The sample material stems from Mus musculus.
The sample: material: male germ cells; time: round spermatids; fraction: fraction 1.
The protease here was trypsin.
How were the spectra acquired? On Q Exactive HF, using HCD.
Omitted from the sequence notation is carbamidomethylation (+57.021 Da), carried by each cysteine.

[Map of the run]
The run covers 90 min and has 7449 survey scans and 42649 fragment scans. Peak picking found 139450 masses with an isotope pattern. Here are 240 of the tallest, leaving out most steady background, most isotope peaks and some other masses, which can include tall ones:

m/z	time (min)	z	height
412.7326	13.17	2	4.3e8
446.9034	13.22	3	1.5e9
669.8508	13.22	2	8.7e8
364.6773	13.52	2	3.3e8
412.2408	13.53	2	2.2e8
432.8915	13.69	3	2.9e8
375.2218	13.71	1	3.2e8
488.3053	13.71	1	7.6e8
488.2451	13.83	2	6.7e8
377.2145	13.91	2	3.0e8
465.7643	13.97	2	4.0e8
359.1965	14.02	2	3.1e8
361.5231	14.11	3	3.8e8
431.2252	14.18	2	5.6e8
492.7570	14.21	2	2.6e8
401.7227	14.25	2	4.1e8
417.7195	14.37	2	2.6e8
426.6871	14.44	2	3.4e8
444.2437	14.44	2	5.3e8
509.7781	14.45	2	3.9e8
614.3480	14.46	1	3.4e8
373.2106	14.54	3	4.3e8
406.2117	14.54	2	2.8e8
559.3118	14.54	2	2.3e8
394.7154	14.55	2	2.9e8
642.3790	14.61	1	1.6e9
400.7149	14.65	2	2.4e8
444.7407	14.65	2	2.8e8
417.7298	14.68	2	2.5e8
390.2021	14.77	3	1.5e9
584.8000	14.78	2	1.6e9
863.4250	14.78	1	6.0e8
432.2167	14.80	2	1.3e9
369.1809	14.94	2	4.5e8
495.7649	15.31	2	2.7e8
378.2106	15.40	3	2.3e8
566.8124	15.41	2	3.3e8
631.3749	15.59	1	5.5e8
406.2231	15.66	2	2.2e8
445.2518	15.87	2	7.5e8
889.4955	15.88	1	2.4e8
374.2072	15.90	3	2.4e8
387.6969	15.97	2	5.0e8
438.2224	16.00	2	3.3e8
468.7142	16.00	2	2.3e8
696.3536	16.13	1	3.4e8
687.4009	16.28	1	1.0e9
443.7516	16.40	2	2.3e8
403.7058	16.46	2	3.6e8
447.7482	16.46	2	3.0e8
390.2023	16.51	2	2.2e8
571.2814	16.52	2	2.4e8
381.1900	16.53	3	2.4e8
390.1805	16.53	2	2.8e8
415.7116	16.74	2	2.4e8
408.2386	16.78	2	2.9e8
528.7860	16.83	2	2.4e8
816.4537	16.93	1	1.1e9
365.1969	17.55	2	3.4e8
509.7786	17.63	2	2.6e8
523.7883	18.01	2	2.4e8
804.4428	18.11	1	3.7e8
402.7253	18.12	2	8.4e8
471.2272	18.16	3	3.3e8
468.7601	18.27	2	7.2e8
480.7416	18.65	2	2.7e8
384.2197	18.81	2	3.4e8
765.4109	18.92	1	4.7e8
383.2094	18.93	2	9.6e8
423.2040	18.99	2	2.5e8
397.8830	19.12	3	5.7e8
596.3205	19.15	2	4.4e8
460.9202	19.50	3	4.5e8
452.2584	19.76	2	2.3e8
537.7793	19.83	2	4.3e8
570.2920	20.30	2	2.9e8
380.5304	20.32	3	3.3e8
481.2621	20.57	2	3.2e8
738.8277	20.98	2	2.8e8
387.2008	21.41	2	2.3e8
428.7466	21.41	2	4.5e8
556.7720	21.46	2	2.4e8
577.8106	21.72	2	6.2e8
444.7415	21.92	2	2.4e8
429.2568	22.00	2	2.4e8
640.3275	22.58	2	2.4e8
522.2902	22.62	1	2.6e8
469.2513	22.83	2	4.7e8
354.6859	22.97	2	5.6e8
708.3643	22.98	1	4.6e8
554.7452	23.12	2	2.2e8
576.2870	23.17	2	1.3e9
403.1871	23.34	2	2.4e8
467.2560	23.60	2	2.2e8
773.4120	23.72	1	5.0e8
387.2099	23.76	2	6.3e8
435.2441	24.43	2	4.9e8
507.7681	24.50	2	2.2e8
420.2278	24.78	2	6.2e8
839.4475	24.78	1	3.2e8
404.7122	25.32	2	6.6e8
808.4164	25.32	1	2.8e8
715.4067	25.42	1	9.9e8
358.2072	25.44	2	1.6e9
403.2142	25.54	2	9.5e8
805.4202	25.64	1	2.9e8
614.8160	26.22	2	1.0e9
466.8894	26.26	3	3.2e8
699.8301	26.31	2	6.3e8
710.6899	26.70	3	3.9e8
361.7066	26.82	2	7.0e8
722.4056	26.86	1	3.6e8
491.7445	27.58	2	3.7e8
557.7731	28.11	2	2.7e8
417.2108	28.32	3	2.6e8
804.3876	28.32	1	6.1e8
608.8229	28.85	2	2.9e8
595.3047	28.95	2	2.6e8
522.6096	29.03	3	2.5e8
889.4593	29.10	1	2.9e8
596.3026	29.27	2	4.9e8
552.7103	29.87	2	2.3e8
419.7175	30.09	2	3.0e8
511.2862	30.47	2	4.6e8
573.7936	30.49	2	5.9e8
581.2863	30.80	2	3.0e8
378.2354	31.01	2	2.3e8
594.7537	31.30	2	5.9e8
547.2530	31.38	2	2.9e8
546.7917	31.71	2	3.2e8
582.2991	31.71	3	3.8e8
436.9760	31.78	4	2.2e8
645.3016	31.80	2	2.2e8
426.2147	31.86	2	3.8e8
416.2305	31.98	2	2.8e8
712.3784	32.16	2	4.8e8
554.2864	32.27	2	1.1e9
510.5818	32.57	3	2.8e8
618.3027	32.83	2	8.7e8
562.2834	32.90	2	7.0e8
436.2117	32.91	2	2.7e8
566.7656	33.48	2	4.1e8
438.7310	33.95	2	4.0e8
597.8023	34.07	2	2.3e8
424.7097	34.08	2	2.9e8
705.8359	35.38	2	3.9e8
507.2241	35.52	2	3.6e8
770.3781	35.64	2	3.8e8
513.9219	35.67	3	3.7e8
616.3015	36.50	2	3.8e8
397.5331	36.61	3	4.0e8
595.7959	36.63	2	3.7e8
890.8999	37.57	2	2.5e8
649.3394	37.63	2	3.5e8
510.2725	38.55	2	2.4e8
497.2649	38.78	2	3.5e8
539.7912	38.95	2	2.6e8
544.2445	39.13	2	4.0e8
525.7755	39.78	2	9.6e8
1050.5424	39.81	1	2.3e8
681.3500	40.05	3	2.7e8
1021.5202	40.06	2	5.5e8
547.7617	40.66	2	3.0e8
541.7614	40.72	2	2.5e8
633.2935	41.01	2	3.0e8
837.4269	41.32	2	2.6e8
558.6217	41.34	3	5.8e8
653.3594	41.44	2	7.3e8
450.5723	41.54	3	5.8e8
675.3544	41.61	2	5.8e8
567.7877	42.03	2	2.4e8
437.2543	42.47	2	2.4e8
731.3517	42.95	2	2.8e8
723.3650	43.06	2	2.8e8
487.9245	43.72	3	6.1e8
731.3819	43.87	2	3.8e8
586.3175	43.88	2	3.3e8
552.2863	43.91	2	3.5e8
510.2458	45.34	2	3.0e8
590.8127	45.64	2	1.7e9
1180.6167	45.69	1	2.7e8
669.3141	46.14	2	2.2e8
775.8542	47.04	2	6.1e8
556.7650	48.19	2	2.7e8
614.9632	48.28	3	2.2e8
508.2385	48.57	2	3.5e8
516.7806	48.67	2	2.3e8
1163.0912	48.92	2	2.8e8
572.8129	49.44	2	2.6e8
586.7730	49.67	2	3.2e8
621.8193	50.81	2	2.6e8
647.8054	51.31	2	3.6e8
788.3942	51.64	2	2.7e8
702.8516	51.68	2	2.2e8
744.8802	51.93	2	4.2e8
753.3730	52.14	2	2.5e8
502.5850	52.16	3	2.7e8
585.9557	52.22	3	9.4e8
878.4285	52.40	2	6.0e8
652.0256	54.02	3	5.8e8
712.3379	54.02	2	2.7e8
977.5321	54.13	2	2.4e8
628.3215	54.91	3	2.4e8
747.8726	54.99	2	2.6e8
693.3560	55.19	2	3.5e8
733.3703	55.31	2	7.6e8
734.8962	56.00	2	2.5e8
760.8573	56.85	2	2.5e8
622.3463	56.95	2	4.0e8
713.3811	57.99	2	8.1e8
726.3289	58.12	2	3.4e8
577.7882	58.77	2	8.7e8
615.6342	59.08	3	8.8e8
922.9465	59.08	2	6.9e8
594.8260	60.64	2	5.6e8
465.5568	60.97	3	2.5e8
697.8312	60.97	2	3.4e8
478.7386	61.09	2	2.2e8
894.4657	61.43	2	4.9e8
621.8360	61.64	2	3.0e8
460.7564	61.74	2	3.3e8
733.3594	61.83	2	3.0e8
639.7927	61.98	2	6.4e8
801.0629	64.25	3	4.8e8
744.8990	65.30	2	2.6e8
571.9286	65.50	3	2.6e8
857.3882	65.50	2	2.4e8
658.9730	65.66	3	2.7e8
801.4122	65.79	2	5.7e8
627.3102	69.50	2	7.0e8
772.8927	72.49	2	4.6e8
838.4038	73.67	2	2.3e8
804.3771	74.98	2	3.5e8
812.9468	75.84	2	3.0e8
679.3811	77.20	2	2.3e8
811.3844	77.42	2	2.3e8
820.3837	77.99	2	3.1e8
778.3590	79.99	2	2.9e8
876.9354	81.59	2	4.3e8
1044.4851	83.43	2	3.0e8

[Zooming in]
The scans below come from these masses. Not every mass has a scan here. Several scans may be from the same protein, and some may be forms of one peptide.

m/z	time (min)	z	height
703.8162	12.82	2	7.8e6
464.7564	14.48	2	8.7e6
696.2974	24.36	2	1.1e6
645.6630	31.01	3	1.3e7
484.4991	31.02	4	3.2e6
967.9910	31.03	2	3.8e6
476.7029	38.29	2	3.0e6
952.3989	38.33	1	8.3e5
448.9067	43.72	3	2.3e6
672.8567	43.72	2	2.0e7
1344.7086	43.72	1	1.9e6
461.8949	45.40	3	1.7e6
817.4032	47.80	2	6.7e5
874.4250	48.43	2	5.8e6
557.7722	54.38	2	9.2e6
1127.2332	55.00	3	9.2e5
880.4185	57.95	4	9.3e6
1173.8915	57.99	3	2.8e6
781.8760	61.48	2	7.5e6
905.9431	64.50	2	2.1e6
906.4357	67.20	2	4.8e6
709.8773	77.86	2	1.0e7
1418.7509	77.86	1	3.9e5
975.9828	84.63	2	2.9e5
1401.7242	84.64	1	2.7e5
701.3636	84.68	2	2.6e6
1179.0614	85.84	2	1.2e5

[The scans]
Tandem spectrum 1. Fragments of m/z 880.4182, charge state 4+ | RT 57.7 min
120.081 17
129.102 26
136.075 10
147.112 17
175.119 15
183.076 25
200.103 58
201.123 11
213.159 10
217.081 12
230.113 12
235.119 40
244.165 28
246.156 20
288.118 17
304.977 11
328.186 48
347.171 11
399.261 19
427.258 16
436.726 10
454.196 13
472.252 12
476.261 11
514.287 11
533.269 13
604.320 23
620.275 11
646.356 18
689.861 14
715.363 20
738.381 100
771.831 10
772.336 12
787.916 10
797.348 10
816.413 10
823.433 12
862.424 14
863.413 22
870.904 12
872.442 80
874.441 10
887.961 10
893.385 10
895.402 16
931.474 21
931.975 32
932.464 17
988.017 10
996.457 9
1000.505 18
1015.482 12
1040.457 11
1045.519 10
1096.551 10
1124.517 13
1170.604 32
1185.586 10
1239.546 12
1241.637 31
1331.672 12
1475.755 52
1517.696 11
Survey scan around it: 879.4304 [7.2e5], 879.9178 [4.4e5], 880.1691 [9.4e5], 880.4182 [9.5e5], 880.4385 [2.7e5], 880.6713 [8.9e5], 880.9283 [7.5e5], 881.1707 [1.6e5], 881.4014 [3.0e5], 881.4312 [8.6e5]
Sequence: AQFPHGQETQDSTDLSEAVPHAGLQPELSAEAR as its M+2 isotope (prob. 0.99)
Protein: Protein tyrosine phosphatase domain-containing protein 1 (Ptpdc1, Q6NZK8)
Interpreted peaks:
ion	m/z
y1 +R	175.12
y2 +A	246.16
y5 +SAE	533.27
y6 +L	646.36
y8 +PE	872.44
y8^2	436.73
y9 +Q	1000.51
y11 +GL	1170.60
y12 +A	1241.64
y13^2 +H	689.86
y14 +P	1475.76
y14^2	738.38
y15^2 +V	787.92
y16^2 +A	823.43
y17^2 +E	887.96
y18^2 +S	931.47
y19^2 +L	988.02
y20^2 +D	1045.52
b2 +AQ	200.10
b3 +F	347.17
b8	895.40
b9 +T	996.46
b10 +Q	1124.52
b11 +D	1239.55
b11^2	620.28
b14^2 +STD	771.83
y10-NH3	1096.55
b2-NH3	183.08
int LS	201.12
int TD	217.08
int TQ	230.11
int PH	235.12
int SEA	288.12
int PHAGL	476.26
int PHAGLQ	604.32
imm. F	120.08
b14^2+i	772.34
y18^2+i	931.98

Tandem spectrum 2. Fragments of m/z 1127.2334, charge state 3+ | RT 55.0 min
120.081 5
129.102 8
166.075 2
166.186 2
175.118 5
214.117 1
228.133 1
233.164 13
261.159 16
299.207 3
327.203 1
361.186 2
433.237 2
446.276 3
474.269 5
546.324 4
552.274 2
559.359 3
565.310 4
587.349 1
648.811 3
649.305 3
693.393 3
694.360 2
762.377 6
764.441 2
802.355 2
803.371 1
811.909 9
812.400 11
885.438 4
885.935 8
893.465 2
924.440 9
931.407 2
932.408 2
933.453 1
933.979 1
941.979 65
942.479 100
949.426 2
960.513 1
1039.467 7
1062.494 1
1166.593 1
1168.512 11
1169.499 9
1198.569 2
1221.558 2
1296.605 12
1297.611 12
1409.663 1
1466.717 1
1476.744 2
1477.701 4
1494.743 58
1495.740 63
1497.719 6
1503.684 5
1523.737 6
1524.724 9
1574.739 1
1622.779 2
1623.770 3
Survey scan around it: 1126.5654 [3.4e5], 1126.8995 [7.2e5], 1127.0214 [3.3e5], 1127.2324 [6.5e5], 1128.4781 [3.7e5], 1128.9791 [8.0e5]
Sequence: unassigned

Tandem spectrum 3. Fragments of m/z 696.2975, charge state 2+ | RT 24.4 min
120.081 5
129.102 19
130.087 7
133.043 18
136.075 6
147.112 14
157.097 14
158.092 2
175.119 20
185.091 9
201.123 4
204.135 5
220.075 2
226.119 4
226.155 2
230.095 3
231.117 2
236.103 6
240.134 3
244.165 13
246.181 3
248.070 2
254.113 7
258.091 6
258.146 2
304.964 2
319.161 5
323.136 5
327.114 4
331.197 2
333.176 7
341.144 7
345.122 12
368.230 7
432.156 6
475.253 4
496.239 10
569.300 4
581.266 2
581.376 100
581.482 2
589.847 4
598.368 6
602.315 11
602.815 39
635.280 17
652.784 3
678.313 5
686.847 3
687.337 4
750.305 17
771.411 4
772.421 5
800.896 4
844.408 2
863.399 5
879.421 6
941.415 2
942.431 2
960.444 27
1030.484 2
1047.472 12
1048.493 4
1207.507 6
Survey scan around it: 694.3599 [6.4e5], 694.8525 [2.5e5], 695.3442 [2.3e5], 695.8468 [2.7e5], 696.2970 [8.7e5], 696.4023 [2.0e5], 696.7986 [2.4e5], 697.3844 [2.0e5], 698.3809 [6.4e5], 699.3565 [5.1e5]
Sequence: SPCSPLN(deam)CGSSPK (prob. 0.99)
Protein: Protein tyrosine phosphatase domain-containing protein 1 (Ptpdc1, Q6NZK8)
Interpreted peaks:
ion	m/z
y1 +K	147.11
y2 +P	244.17
y3 +S	331.20
y5 +GS	475.25
y6 +C	635.28
y7 +N(deam)	750.31
y8 +L	863.40
y9 +P	960.44
y10 +S	1047.47
y11 +C	1207.51
y12^2 +P	652.78
b2 +SP	185.09
b3 +C	345.12
b4 +S	432.16
y1-H2O	129.10
y1-NH3	130.09
y2-H2O	226.16
y9-H2O	942.43
b3-H2O	327.11
a2	157.10
imm. C(cam)	133.04

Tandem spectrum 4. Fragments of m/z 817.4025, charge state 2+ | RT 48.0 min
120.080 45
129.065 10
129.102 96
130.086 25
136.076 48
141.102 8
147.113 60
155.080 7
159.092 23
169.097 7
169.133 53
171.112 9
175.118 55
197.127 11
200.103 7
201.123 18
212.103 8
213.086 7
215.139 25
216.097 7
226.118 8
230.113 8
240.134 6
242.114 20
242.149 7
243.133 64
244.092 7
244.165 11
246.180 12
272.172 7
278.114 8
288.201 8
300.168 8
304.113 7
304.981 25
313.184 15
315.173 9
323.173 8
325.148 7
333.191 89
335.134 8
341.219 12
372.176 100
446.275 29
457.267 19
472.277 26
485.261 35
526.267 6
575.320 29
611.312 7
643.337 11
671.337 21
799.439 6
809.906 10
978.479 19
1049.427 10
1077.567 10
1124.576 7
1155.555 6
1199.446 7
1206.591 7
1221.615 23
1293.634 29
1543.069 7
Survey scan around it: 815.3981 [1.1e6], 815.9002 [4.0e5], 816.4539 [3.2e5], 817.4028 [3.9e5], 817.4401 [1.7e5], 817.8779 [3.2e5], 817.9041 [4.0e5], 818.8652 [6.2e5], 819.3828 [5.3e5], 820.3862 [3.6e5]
Sequence: SGPVSEVNTGFSPEVK (prob. 0.99)
Protein: Serine/arginine repetitive matrix protein 2 (Srrm2, Q8BTI8)
Interpreted peaks:
ion	m/z
y1 +K	147.11
y2 +V	246.18
y4 +PE	472.28
y9	978.48
y10 +V	1077.57
y11 +E	1206.59
y12 +S	1293.63
b3 +SGP	242.11
y1-H2O	129.10
y1-NH3	130.09
b4-H2O	323.17
imm. F	120.08

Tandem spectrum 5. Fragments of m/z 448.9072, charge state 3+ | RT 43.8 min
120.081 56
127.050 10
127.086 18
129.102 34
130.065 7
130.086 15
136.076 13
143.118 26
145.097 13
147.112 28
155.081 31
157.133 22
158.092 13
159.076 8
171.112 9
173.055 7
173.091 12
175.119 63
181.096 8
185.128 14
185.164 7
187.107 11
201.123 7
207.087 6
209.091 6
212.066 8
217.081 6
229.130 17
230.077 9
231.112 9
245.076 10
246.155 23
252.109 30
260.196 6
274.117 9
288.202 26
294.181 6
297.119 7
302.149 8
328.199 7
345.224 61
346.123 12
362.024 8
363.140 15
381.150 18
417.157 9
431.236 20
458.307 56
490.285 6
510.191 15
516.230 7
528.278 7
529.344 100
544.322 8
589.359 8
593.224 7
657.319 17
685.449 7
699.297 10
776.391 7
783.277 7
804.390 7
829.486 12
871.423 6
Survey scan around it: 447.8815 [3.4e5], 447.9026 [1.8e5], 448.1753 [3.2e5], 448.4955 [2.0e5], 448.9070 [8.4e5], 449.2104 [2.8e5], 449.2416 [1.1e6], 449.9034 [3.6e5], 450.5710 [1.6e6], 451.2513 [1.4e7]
Sequence: ATEDVGSGVALVAR (prob. 0.99)
Protein: N-acetylglucosamine-6-phosphate deacetylase (Amdhd2, Q8JZV7)
Interpreted peaks:
ion	m/z
y1 +R	175.12
y2 +A	246.16
y3 +V	345.22
y4 +L	458.31
y5 +A	529.34
y9	829.49
b2 +AT	173.09
b4 +ED	417.16
b5 +V	516.23
y1-NH3	158.09
y2-NH3	229.13
y3-NH3	328.20
b2-H2O	155.08
b8-H2O	699.30
a2	145.10
int VA-CO	143.12
int AL-CO	157.13
int VA	171.11
int AL	185.13
int ED-CO	217.08
int ED	245.08
int TED	346.12

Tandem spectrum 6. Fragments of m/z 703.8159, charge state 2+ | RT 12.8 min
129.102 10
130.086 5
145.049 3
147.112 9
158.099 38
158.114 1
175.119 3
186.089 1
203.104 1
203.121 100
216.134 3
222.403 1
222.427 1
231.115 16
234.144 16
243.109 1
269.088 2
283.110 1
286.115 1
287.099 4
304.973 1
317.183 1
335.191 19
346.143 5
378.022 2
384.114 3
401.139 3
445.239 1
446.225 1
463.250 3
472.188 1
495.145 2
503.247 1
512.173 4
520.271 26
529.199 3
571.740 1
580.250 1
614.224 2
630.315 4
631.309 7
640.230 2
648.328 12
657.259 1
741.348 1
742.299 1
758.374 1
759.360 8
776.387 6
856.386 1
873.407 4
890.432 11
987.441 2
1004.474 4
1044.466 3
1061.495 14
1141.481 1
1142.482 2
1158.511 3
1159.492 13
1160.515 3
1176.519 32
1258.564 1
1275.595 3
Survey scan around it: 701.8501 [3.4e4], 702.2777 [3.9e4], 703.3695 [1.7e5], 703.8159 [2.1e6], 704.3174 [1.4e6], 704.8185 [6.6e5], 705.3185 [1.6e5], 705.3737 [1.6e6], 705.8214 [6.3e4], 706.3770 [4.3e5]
Sequence: MVN(deam)GNNQQGQTSK (prob. 0.99)
Protein: HORMA domain-containing protein 1 (Hormad1, Q9D5T7)
Interpreted peaks:
ion	m/z
y1 +K	147.11
y2 +S	234.14
y3 +T	335.19
y4 +Q	463.25
y5 +G	520.27
y6 +Q	648.33
y7 +Q	776.39
y8 +N	890.43
y9 +N	1004.47
y10 +G	1061.50
y11 +N(deam)	1176.52
y12 +V	1275.60
b2 +MV	231.12
b3 +N(deam)	346.14
y1-H2O	129.10
y1-NH3	130.09
y2-H2O	216.13
y3-H2O	317.18
y4-H2O	445.24
y4-NH3	446.23
y5-NH3	503.25
y6-H2O	630.32
y6-NH3	631.31
y7-H2O	758.37
y7-NH3	759.36
y8-NH3	873.41
y9-NH3	987.44
y10-NH3	1044.47
y11-H2O	1158.51
y11-NH3	1159.49
y11-NH3^2	580.25
y12-NH3	1258.56
b6-NH3	614.22
a2	203.12
int QG	186.09
int NQ	243.11
int GNN	286.12
int N(deam)GN	287.10
int N(deam)GNN	401.14

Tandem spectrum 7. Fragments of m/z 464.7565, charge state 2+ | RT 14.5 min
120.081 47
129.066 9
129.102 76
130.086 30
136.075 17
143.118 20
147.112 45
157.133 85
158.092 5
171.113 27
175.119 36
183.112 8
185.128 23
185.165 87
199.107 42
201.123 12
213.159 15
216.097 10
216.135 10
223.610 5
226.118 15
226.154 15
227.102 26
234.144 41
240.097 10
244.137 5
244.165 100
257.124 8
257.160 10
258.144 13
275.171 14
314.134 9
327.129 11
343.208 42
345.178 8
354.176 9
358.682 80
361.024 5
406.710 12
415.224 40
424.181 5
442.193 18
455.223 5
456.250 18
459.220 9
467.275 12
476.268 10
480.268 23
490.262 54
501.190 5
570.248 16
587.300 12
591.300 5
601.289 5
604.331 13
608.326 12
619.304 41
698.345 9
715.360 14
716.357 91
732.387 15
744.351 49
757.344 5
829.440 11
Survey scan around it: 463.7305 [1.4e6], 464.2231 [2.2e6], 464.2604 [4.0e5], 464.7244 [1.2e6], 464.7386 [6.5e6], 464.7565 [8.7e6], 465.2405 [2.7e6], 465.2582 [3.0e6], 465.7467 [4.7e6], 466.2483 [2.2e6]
Sequence: VLPESQQK (prob. 0.99)
Protein: Ectonucleoside triphosphate diphosphohydrolase 4 (Entpd4, Q9DBT4)
Interpreted peaks:
ion	m/z
y1 +K	147.11
y2 +Q	275.17
y4 +SQ	490.26
y5 +E	619.30
y6 +P	716.36
y6^2	358.68
y7 +L	829.44
y7^2	415.22
b2 +VL	213.16
y1-H2O	129.10
y1-NH3	130.09
y2-H2O	257.16
y2-NH3	258.14
y5-H2O	601.29
y6-H2O	698.35
y7-NH3^2	406.71
a2	185.17
int PES	314.13
int PESQ	442.19
int PESQQ	570.25

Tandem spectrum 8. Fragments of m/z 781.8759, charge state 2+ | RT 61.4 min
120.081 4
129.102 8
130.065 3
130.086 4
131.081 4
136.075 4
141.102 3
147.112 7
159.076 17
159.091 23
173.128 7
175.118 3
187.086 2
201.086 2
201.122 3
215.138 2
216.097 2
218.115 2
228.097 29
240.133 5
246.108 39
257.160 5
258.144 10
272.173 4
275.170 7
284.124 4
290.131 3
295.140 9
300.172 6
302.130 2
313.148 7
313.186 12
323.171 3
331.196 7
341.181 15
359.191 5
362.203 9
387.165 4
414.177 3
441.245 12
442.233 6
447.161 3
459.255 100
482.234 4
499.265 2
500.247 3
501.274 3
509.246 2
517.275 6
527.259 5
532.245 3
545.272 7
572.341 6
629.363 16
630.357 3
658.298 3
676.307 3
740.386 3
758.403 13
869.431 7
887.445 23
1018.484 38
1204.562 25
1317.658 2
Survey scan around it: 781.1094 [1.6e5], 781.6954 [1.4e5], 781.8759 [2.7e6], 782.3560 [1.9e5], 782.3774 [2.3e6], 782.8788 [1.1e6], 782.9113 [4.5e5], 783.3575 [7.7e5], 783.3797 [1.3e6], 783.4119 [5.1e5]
Sequence: TGSLWMEEGLPSQK (prob. 0.99)
Protein: Ectonucleoside triphosphate diphosphohydrolase 4 (Entpd4, Q9DBT4)
Interpreted peaks:
ion	m/z
y1 +K	147.11
y2 +Q	275.17
y3 +S	362.20
y4 +P	459.26
y5 +L	572.34
y6 +G	629.36
y7 +E	758.40
y8 +E	887.45
y9 +M	1018.48
y10 +W	1204.56
y11 +L	1317.66
b2 +TG	159.08
b3 +S	246.11
b4 +L	359.19
b5 +W	545.27
b6 +M	676.31
y1-H2O	129.10
y1-NH3	130.09
y2-H2O	257.16
y2-NH3	258.14
y4-H2O	441.25
y4-NH3	442.23
y7-H2O	740.39
y8-H2O	869.43
b3-H2O	228.10
b4-H2O	341.18
b5-H2O	527.26
b6-H2O	658.30
a2	131.08
a3	218.12
a4	331.20
a5	517.28
int SL-CO	173.13
int SL	201.12
int SQ	216.10
int LW-CO	272.17
int PSQ-H2O	295.14
int LW	300.17
int PSQ	313.15
imm. W	159.09

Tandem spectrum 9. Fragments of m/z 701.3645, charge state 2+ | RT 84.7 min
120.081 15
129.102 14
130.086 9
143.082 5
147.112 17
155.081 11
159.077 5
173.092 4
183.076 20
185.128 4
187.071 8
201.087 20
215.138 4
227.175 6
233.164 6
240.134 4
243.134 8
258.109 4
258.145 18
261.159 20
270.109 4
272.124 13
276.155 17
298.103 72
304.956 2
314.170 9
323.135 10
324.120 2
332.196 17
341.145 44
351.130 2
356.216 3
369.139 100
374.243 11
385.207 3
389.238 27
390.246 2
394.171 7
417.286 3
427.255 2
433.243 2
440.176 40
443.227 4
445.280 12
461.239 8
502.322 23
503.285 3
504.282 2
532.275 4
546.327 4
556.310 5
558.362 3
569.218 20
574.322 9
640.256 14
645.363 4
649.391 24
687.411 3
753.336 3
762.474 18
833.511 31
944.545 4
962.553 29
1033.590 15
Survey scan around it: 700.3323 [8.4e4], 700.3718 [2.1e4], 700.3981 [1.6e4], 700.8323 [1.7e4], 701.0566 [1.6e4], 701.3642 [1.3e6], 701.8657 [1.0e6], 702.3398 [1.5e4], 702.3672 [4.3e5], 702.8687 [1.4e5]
Sequence: (pyro)-QADAAEALFLLEK (prob. 0.99)
Protein: Protein tyrosine phosphatase domain-containing protein 1 (Ptpdc1, Q6NZK8)
Interpreted peaks:
ion	m/z
y1 +K	147.11
y2 +E	276.16
y3 +L	389.24
y4 +L	502.32
y5 +F	649.39
y6 +L	762.47
y7 +A	833.51
y8 +E	962.55
y9 +A	1033.59
b2 +(pyro)-QA	183.08
b3 +D	298.10
b4 +A	369.14
b5 +A	440.18
b6 +E	569.22
b7 +A	640.26
b8 +L	753.34
y1-H2O	129.10
y1-NH3	130.09
y2-H2O	258.15
y8-H2O	944.55
b4-H2O	351.13
a2	155.08
a3	270.11
a4	341.15
int AA	143.08
int AD-CO	159.08
int AE-CO	173.09
int AL	185.13
int AD	187.07
int AE	201.09
int LE-CO	215.14
int LL	227.18
int LF-CO	233.16
int LE	243.13
int ADA	258.11
int LF	261.16
int AAE	272.12
int EAL	314.17
int ALF	332.20
int LLE	356.22
int LFL	374.24
int AEAL	385.21
int ALFL	445.28
int EALF	461.24
int FLLE	503.29
imm. F	120.08

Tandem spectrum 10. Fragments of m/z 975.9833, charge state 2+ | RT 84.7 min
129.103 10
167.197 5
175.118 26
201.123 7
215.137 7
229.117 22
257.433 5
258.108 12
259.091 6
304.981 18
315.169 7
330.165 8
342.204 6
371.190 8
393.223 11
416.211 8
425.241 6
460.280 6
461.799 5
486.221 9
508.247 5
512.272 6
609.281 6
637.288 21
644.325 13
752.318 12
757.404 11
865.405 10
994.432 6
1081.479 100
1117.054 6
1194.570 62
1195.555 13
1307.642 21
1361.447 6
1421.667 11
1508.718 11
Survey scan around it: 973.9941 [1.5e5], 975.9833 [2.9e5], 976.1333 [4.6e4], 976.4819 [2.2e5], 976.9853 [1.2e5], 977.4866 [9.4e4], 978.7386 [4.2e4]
Sequence: IDLTSNLISEIDEDAFR (prob. 0.99)
Protein: Epiphycan (Epyc, P70186)
Interpreted peaks:
ion	m/z
y1 +R	175.12
y3 +AF	393.22
y4 +D	508.25
y5 +E	637.29
y6 +D	752.32
y7 +I	865.41
y8 +E	994.43
y9 +S	1081.48
y10 +I	1194.57
y11 +L	1307.64
y12 +N	1421.67
y13 +S	1508.72
b2 +ID	229.12
b3 +L	342.20
b6 +TSN	644.33
b7 +L	757.40
b4-H2O	425.24
b5-H2O	512.27
a2	201.12
int LT	215.14
int DLT	330.17
int LTSN	416.21

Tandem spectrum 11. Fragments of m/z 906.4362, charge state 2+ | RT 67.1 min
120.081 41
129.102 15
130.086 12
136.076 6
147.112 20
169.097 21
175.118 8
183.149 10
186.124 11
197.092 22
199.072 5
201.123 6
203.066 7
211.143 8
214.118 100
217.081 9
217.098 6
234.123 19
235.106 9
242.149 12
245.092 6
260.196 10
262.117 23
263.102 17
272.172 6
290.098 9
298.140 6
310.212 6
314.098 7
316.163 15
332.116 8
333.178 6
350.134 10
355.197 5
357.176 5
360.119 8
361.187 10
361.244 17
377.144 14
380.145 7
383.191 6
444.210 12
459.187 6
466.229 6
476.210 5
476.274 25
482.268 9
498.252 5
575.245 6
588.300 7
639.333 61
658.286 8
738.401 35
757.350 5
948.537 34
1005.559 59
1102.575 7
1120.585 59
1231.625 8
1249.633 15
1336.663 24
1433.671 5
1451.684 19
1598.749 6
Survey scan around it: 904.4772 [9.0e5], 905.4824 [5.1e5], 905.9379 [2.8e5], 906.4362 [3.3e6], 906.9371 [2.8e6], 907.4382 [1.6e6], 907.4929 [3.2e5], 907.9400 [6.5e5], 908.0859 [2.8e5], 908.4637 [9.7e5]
Sequence: VNFDSEN(deam)GPIVYDTLK (prob. 0.99)
Protein: Protein tyrosine phosphatase domain-containing protein 1 (Ptpdc1, Q6NZK8)
Interpreted peaks:
ion	m/z
y1 +K	147.11
y2 +L	260.20
y3 +T	361.24
y4 +D	476.27
y5 +Y	639.33
y6 +V	738.40
y8 +PI	948.54
y9 +G	1005.56
y10 +N(deam)	1120.59
y11 +E	1249.63
y12 +S	1336.66
y13 +D	1451.68
y14 +F	1598.75
b2 +VN	214.12
b3 +F	361.19
b4 +D	476.21
y1-H2O	129.10
y1-NH3	130.09
y10-H2O	1102.58
y11-H2O	1231.63
y13-H2O	1433.67
b2-NH3	197.09
b4-NH3	459.19
a2	186.12
int PI-CO	183.15
int SE-H2O	199.07
int DS	203.07
int PI	211.14
int SE	217.08
int NF-CO	234.12
int FD-CO	235.11
int NF	262.12
int FD	263.10
int PIV	310.21
int FDS	350.13
int NFD	377.14
int YDT	380.15
int N(deam)GPI	383.19
int PIVYD	588.30
imm. F	120.08
imm. Y	136.08

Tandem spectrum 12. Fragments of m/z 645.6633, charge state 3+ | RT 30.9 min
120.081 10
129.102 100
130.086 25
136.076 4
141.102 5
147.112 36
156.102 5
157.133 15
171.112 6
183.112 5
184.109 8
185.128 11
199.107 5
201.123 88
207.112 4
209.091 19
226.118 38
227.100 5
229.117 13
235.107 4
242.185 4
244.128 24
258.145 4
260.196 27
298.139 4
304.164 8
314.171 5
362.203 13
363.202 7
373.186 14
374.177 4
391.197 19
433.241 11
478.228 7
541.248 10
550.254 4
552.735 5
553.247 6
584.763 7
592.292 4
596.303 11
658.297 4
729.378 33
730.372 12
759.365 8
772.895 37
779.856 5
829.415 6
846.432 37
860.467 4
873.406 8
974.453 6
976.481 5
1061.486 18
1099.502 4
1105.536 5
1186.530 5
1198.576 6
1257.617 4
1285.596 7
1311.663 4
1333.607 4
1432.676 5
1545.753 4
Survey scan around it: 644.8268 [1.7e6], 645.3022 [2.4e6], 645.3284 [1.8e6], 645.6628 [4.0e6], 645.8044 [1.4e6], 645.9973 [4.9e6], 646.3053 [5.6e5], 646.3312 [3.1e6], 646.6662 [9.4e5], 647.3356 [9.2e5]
Sequence: DKFSPTQDRPESSTVLK (prob. 0.90)
Protein: Serine/arginine repetitive matrix protein 2 (Srrm2, Q8BTI8)
Interpreted peaks:
ion	m/z
y1 +K	147.11
y2 +L	260.20
y8	860.47
y13^2	729.38
y14^2 +S	772.90
y15^2 +F	846.43
b2 +DK	244.13
b3 +F	391.20
b4 +S	478.23
y1-H2O	129.10
y1-NH3	130.09
y2-H2O	242.19
b2-H2O	226.12
b2-NH3	227.10
b3-H2O	373.19
b14-H2O^2	779.86
a3	363.20
imm. F	120.08
Looks chimeric with: DISTNYYASQK [z=2] - b2 229.12, y3 362.20, y4 433.24, y5 596.30, y6 759.37, y7 873.41, y8 974.45, y9 1061.49

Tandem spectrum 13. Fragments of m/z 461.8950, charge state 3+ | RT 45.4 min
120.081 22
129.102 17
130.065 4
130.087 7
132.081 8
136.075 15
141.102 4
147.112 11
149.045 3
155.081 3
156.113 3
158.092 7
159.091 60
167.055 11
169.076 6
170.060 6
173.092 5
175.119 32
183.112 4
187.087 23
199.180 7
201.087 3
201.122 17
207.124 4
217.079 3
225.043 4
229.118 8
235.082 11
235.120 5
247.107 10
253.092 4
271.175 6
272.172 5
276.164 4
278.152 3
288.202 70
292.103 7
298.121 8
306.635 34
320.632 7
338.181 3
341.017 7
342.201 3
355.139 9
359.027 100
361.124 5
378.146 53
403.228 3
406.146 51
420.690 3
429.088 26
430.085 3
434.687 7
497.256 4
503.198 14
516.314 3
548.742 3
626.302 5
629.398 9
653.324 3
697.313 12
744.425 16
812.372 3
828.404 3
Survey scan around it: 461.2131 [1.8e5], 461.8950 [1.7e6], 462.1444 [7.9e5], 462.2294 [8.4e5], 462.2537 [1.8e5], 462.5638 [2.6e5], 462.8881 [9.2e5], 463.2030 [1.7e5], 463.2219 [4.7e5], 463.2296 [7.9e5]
Sequence: HN(-nh3)GNPHDLLDIR (prob. 0.65) or HNGN(-nh3)PHDLLDIR (prob. 0.05)
Protein: Ectonucleoside triphosphate diphosphohydrolase 4 (Entpd4, Q9DBT4), if the peptide is right
Interpreted peaks (top candidate):
ion	m/z
y1 +R	175.12
y2 +I	288.20
y3 +D	403.23
y4 +L	516.31
y5 +L	629.40
y6 +D	744.43
b2 +HN(-nh3)	235.08
b3 +G	292.10
b4 +N	406.15
b5 +P	503.20
b6^2 +H	320.63
b7^2 +D	378.15
b8^2 +L	434.69
b10^2 +LD	548.74
y1-NH3	158.09
y2-NH3	271.18
int DLL	342.20

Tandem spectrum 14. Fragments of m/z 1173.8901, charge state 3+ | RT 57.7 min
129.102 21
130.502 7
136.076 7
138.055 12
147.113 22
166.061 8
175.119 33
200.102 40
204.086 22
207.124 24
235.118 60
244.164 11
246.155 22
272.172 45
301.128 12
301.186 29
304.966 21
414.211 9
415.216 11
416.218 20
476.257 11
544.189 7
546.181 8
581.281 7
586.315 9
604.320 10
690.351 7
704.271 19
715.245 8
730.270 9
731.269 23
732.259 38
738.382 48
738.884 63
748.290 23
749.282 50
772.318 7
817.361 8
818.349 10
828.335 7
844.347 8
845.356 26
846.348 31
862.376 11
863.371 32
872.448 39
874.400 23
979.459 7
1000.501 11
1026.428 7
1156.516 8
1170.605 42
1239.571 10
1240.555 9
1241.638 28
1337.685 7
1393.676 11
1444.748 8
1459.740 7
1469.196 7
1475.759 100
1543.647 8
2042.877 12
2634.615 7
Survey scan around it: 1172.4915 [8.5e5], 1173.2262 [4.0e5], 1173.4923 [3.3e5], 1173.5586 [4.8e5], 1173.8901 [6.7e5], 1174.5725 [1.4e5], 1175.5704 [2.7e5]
Sequence: AQFPHGQETQDSTDLSEAVPHAGLQPELSAEAR as its M+3 isotope (prob. 0.35) or AQFPHGQETQ(deam)DSTDLSEAVPHAGLQPELSAEAR as its M+2 isotope (prob. 0.30) or AQFPHGQ(deam)ETQDSTDLSEAVPHAGLQPELSAEAR as its M+2 isotope (prob. 0.30)
Protein: Protein tyrosine phosphatase domain-containing protein 1 (Ptpdc1, Q6NZK8)
Interpreted peaks (top candidate):
ion	m/z
y1 +R	175.12
y2 +A	246.16
y8	872.45
y9 +Q	1000.50
y11 +GL	1170.61
y12 +A	1241.64
y14 +PH	1475.76
y14^2	738.38
b2 +AQ	200.10
b5 +FPH	581.28
b16-NH3^2	863.37
int PHAGL	476.26
int PHAGLQ	604.32
y14^2+i	738.88

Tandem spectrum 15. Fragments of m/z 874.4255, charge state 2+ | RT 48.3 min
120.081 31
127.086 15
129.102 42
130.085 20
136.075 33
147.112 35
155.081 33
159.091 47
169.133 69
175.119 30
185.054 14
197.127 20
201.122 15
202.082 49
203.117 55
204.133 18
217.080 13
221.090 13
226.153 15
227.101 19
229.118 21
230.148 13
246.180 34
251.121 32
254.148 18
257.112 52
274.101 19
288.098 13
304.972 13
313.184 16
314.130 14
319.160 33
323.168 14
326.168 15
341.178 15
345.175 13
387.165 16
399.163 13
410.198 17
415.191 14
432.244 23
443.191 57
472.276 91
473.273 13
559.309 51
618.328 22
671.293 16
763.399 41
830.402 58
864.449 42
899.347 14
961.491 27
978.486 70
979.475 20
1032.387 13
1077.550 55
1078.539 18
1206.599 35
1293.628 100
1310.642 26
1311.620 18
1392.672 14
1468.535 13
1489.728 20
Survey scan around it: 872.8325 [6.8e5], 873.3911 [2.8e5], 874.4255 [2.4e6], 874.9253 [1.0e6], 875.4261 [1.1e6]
Relative to scan 4, the neutral mass is about 114.05 Da heavier. Recurring here: scan 4's y1, y2, y4, y9, y10, y11 and y12.
Sequence: NSGPVSEVNTGFSPEVK (prob. 0.99)
Protein: Serine/arginine repetitive matrix protein 2 (Srrm2, Q8BTI8)
Interpreted peaks:
ion	m/z
y1 +K	147.11
y2 +V	246.18
y4 +PE	472.28
y5 +S	559.31
y7 +GF	763.40
y8 +T	864.45
y9 +N	978.49
y10 +V	1077.55
y11 +E	1206.60
y12 +S	1293.63
y14 +PV	1489.73
b2 +NS	202.08
b7	671.29
y1-H2O	129.10
y1-NH3	130.09
b2-NH3	185.05
int GPV	254.15
int PEV	326.17
int SGPV	341.18
imm. F	120.08

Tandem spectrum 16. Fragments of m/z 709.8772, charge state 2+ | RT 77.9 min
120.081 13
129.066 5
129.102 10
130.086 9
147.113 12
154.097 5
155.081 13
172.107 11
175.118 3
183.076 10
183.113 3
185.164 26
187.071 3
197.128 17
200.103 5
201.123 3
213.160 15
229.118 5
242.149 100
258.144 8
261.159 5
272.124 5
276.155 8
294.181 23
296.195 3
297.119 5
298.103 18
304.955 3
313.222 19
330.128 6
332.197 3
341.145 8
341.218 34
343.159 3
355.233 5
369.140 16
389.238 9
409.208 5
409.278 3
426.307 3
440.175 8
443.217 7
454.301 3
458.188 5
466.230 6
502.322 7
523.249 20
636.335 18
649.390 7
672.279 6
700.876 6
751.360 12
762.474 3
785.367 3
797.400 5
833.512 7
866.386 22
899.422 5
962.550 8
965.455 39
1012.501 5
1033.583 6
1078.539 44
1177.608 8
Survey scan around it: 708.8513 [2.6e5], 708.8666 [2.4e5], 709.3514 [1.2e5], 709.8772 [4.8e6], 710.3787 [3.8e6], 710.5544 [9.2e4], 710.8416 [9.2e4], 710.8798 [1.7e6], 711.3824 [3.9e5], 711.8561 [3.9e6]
Compared with scan 9, this peptide measures about 17.03 Da heavier. Recurring here: that scan's y2, y3, y4, y5, y6, y7, y8 and y9. Moved by the same mass: scan 9's b2 to 200.10.
Sequence: QADAAEALFLLEK (prob. 0.99)
Protein: Protein tyrosine phosphatase domain-containing protein 1 (Ptpdc1, Q6NZK8)
Interpreted peaks:
ion	m/z
y1 +K	147.11
y2 +E	276.16
y3 +L	389.24
y4 +L	502.32
y5 +F	649.39
y6 +L	762.47
y7 +A	833.51
y8 +E	962.55
y9 +A	1033.58
b2 +QA	200.10
y1-H2O	129.10
y1-NH3	130.09
y2-H2O	258.14
b2-NH3	183.08
b3-H2O	297.12
b3-NH3	298.10
b4-NH3	369.14
b5-NH3	440.18
b9-H2O	899.42
b10-H2O	1012.50
a2	172.11
p-H2O^2	700.88
int AAE	272.12
int ALF	332.20
int AAEA	343.16
imm. F	120.08

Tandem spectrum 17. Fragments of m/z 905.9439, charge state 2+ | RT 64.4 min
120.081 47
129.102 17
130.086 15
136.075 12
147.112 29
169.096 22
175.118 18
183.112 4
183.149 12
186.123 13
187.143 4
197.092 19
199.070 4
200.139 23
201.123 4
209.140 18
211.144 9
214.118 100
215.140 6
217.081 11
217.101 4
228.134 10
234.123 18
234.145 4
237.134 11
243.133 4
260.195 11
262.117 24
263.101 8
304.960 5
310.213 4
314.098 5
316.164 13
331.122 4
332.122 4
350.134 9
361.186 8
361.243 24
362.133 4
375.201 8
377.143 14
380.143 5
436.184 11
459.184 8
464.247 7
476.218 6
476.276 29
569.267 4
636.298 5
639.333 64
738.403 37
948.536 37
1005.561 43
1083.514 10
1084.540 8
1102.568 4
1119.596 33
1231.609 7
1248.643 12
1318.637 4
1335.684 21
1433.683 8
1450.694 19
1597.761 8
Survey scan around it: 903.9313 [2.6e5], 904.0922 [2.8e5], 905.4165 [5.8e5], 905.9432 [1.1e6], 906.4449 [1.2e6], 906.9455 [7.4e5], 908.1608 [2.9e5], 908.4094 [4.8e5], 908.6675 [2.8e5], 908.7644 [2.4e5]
Against scan 11, this peptide measures about 0.98 Da lighter. The peaks in common include scan 11's y1, y2, y3, y4, y5, y6, y8 and y9. Shifted by that mass: scan 11's y10 to 1119.60, y11 to 1248.64, y12 to 1335.68, y13 to 1450.69, y14 to 1597.76.
Sequence: VNFDSENGPIVYDTLK (prob. 0.99)
Protein: Protein tyrosine phosphatase domain-containing protein 1 (Ptpdc1, Q6NZK8)
Interpreted peaks:
ion	m/z
y1 +K	147.11
y2 +L	260.20
y3 +T	361.24
y4 +D	476.28
y5 +Y	639.33
y6 +V	738.40
y8 +PI	948.54
y9 +G	1005.56
y10 +N	1119.60
y11 +E	1248.64
y12 +S	1335.68
y13 +D	1450.69
y14 +F	1597.76
b2 +VN	214.12
b3 +F	361.19
b4 +D	476.22
y1-H2O	129.10
y1-NH3	130.09
y10-NH3	1102.57
y11-NH3	1231.61
y12-NH3	1318.64
y13-NH3	1433.68
b2-NH3	197.09
b4-NH3	459.18
a2	186.12
int PI-CO	183.15
int TL-CO	187.14
int SE-H2O	199.07
int PI	211.14
int TL	215.14
int SE	217.08
int NF-CO	234.12
int NF	262.12
int FD	263.10
int PIV	310.21
int SEN	331.12
int FDS-H2O	332.12
int FDS	350.13
int YDT-H2O	362.13
int NFD	377.14
int YDT	380.14
imm. F	120.08
imm. Y	136.08

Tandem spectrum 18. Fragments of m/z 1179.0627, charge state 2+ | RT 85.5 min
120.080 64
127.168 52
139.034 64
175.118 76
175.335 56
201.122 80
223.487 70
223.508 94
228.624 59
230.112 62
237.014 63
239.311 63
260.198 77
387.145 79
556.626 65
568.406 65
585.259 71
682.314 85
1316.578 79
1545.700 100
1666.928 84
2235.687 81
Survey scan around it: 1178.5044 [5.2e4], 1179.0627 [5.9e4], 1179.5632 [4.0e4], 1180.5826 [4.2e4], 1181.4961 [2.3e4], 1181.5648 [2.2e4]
Sequence: no confident match

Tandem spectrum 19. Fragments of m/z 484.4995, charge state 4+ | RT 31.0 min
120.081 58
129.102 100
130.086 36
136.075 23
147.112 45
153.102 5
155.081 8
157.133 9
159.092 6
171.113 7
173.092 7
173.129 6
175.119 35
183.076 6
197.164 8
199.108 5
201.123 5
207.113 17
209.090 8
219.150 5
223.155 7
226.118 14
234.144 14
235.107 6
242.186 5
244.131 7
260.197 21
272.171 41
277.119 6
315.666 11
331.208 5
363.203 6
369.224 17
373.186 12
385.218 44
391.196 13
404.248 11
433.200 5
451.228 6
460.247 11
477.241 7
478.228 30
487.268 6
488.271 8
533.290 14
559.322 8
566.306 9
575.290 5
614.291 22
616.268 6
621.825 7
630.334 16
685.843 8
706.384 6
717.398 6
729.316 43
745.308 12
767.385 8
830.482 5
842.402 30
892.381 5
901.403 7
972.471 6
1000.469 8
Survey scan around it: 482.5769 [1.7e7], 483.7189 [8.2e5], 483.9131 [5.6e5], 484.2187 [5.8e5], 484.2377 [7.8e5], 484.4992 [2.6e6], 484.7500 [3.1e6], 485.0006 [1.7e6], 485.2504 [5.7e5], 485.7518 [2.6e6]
The same neutral mass as scan 12, at another charge and at about the same time. Recurring here: scan 12's b2, b3, b4, y1 and y2.
Sequence: DKFSPTQDRPESSTVLK (prob. 0.99)
Protein: Serine/arginine repetitive matrix protein 2 (Srrm2, Q8BTI8)
Interpreted peaks:
ion	m/z
y1 +K	147.11
y2 +L	260.20
y10^2	566.31
y11^2 +Q	630.33
b2 +DK	244.13
b3 +F	391.20
b4 +S	478.23
b5 +P	575.29
y1-H2O	129.10
y1-NH3	130.09
y2-H2O	242.19
y11-NH3^2	621.83
b2-H2O	226.12
b3-H2O	373.19
b8-H2O	901.40
a3	363.20
imm. F	120.08

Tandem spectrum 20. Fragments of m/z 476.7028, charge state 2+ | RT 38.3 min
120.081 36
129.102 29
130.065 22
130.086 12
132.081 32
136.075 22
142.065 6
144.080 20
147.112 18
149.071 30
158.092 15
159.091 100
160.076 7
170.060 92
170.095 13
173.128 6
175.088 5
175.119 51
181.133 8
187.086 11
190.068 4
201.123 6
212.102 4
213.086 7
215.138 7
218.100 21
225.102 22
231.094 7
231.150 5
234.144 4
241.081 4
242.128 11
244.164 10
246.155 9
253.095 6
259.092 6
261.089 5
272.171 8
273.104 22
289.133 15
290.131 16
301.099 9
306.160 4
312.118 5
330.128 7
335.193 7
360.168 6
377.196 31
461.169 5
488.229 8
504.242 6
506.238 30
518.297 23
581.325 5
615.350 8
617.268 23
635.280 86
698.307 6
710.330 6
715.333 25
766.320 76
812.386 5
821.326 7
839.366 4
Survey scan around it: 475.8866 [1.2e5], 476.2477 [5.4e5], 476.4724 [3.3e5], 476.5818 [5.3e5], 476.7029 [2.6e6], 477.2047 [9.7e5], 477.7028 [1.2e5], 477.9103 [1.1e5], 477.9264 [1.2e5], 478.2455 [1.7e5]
Sequence: WMEEAMR (prob. 0.99)
Protein: tRNA-specific adenosine deaminase 2 (Adat2, Q6P6J0)
Interpreted peaks:
ion	m/z
y1 +R	175.12
y2 +M	306.16
y3 +A	377.20
y4 +E	506.24
y5 +E	635.28
y6 +M	766.32
y1-NH3	158.09
y2-NH3	289.13
y3-NH3	360.17
y4-H2O	488.23
y5-H2O	617.27
a2	290.13
int EE-H2O	241.08
int EE	259.09
int ME	261.09
int EEA-H2O	312.12
int EEA	330.13
int MEEA	461.17
imm. W	159.09

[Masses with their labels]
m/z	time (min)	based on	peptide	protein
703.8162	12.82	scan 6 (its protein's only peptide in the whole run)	MVN(deam)GNNQQGQTSK	Hormad1 (rests on one peptide)
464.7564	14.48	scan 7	VLPESQQK	Entpd4
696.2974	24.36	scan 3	SPCSPLN(deam)CGSSPK	Ptpdc1
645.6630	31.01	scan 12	DKFSPTQDRPESSTVLK	Srrm2
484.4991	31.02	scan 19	DKFSPTQDRPESSTVLK	Srrm2
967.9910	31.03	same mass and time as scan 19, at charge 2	DKFSPTQDRPESSTVLK	Srrm2
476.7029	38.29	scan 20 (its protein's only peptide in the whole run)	WMEEAMR	Adat2 (rests on one peptide)
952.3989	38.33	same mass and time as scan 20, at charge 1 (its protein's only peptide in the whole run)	WMEEAMR	Adat2 (rests on one peptide)
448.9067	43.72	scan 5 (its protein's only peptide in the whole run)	ATEDVGSGVALVAR	Amdhd2 (rests on one peptide)
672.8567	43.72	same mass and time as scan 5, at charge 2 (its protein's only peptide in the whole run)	ATEDVGSGVALVAR	Amdhd2 (rests on one peptide)
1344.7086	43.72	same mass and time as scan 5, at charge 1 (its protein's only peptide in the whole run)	ATEDVGSGVALVAR	Amdhd2 (rests on one peptide)
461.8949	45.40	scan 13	HN(-nh3)GNPHDLLDIR (uncertain)	Entpd4, if the peptide is right
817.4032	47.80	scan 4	SGPVSEVNTGFSPEVK	Srrm2
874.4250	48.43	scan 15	NSGPVSEVNTGFSPEVK	Srrm2
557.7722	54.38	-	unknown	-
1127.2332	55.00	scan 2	unknown	-
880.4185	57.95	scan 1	AQFPHGQETQDSTDLSEAVPHAGLQPELSAEAR as its M+2 isotope	Ptpdc1
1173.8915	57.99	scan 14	AQFPHGQETQDSTDLSEAVPHAGLQPELSAEAR as its M+3 isotope (uncertain)	Ptpdc1
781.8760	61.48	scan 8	TGSLWMEEGLPSQK	Entpd4
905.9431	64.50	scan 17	VNFDSENGPIVYDTLK	Ptpdc1
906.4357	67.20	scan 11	VNFDSEN(deam)GPIVYDTLK	Ptpdc1
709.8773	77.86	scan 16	QADAAEALFLLEK	Ptpdc1
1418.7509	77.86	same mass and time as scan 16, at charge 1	QADAAEALFLLEK	Ptpdc1
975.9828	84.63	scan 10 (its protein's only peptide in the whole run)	IDLTSNLISEIDEDAFR	Epyc (rests on one peptide)
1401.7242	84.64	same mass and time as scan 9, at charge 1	(pyro)-QADAAEALFLLEK	Ptpdc1
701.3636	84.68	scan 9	(pyro)-QADAAEALFLLEK	Ptpdc1
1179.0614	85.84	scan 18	unknown	-

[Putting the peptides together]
- Scans 1, 3, 9, 11, 14, 16 and 17: 4 peptides of Protein tyrosine phosphatase domain-containing protein 1 (Ptpdc1, Q6NZK8). These scans cover residues 540-585, 663-675 and 713-728 of its 747 residues.
- Scans 4, 12, 15 and 19: 3 peptides of Serine/arginine repetitive matrix protein 2 (Srrm2, Q8BTI8). These scans cover residues 1148-1164 and 1293-1309 of its 2703 residues.
- Scans 7 and 8: 2 peptides of Ectonucleoside triphosphate diphosphohydrolase 4 (Entpd4, Q9DBT4). These scans cover residues 184-191 and 595-608 of its 613 residues. Scan 13 may belong here too.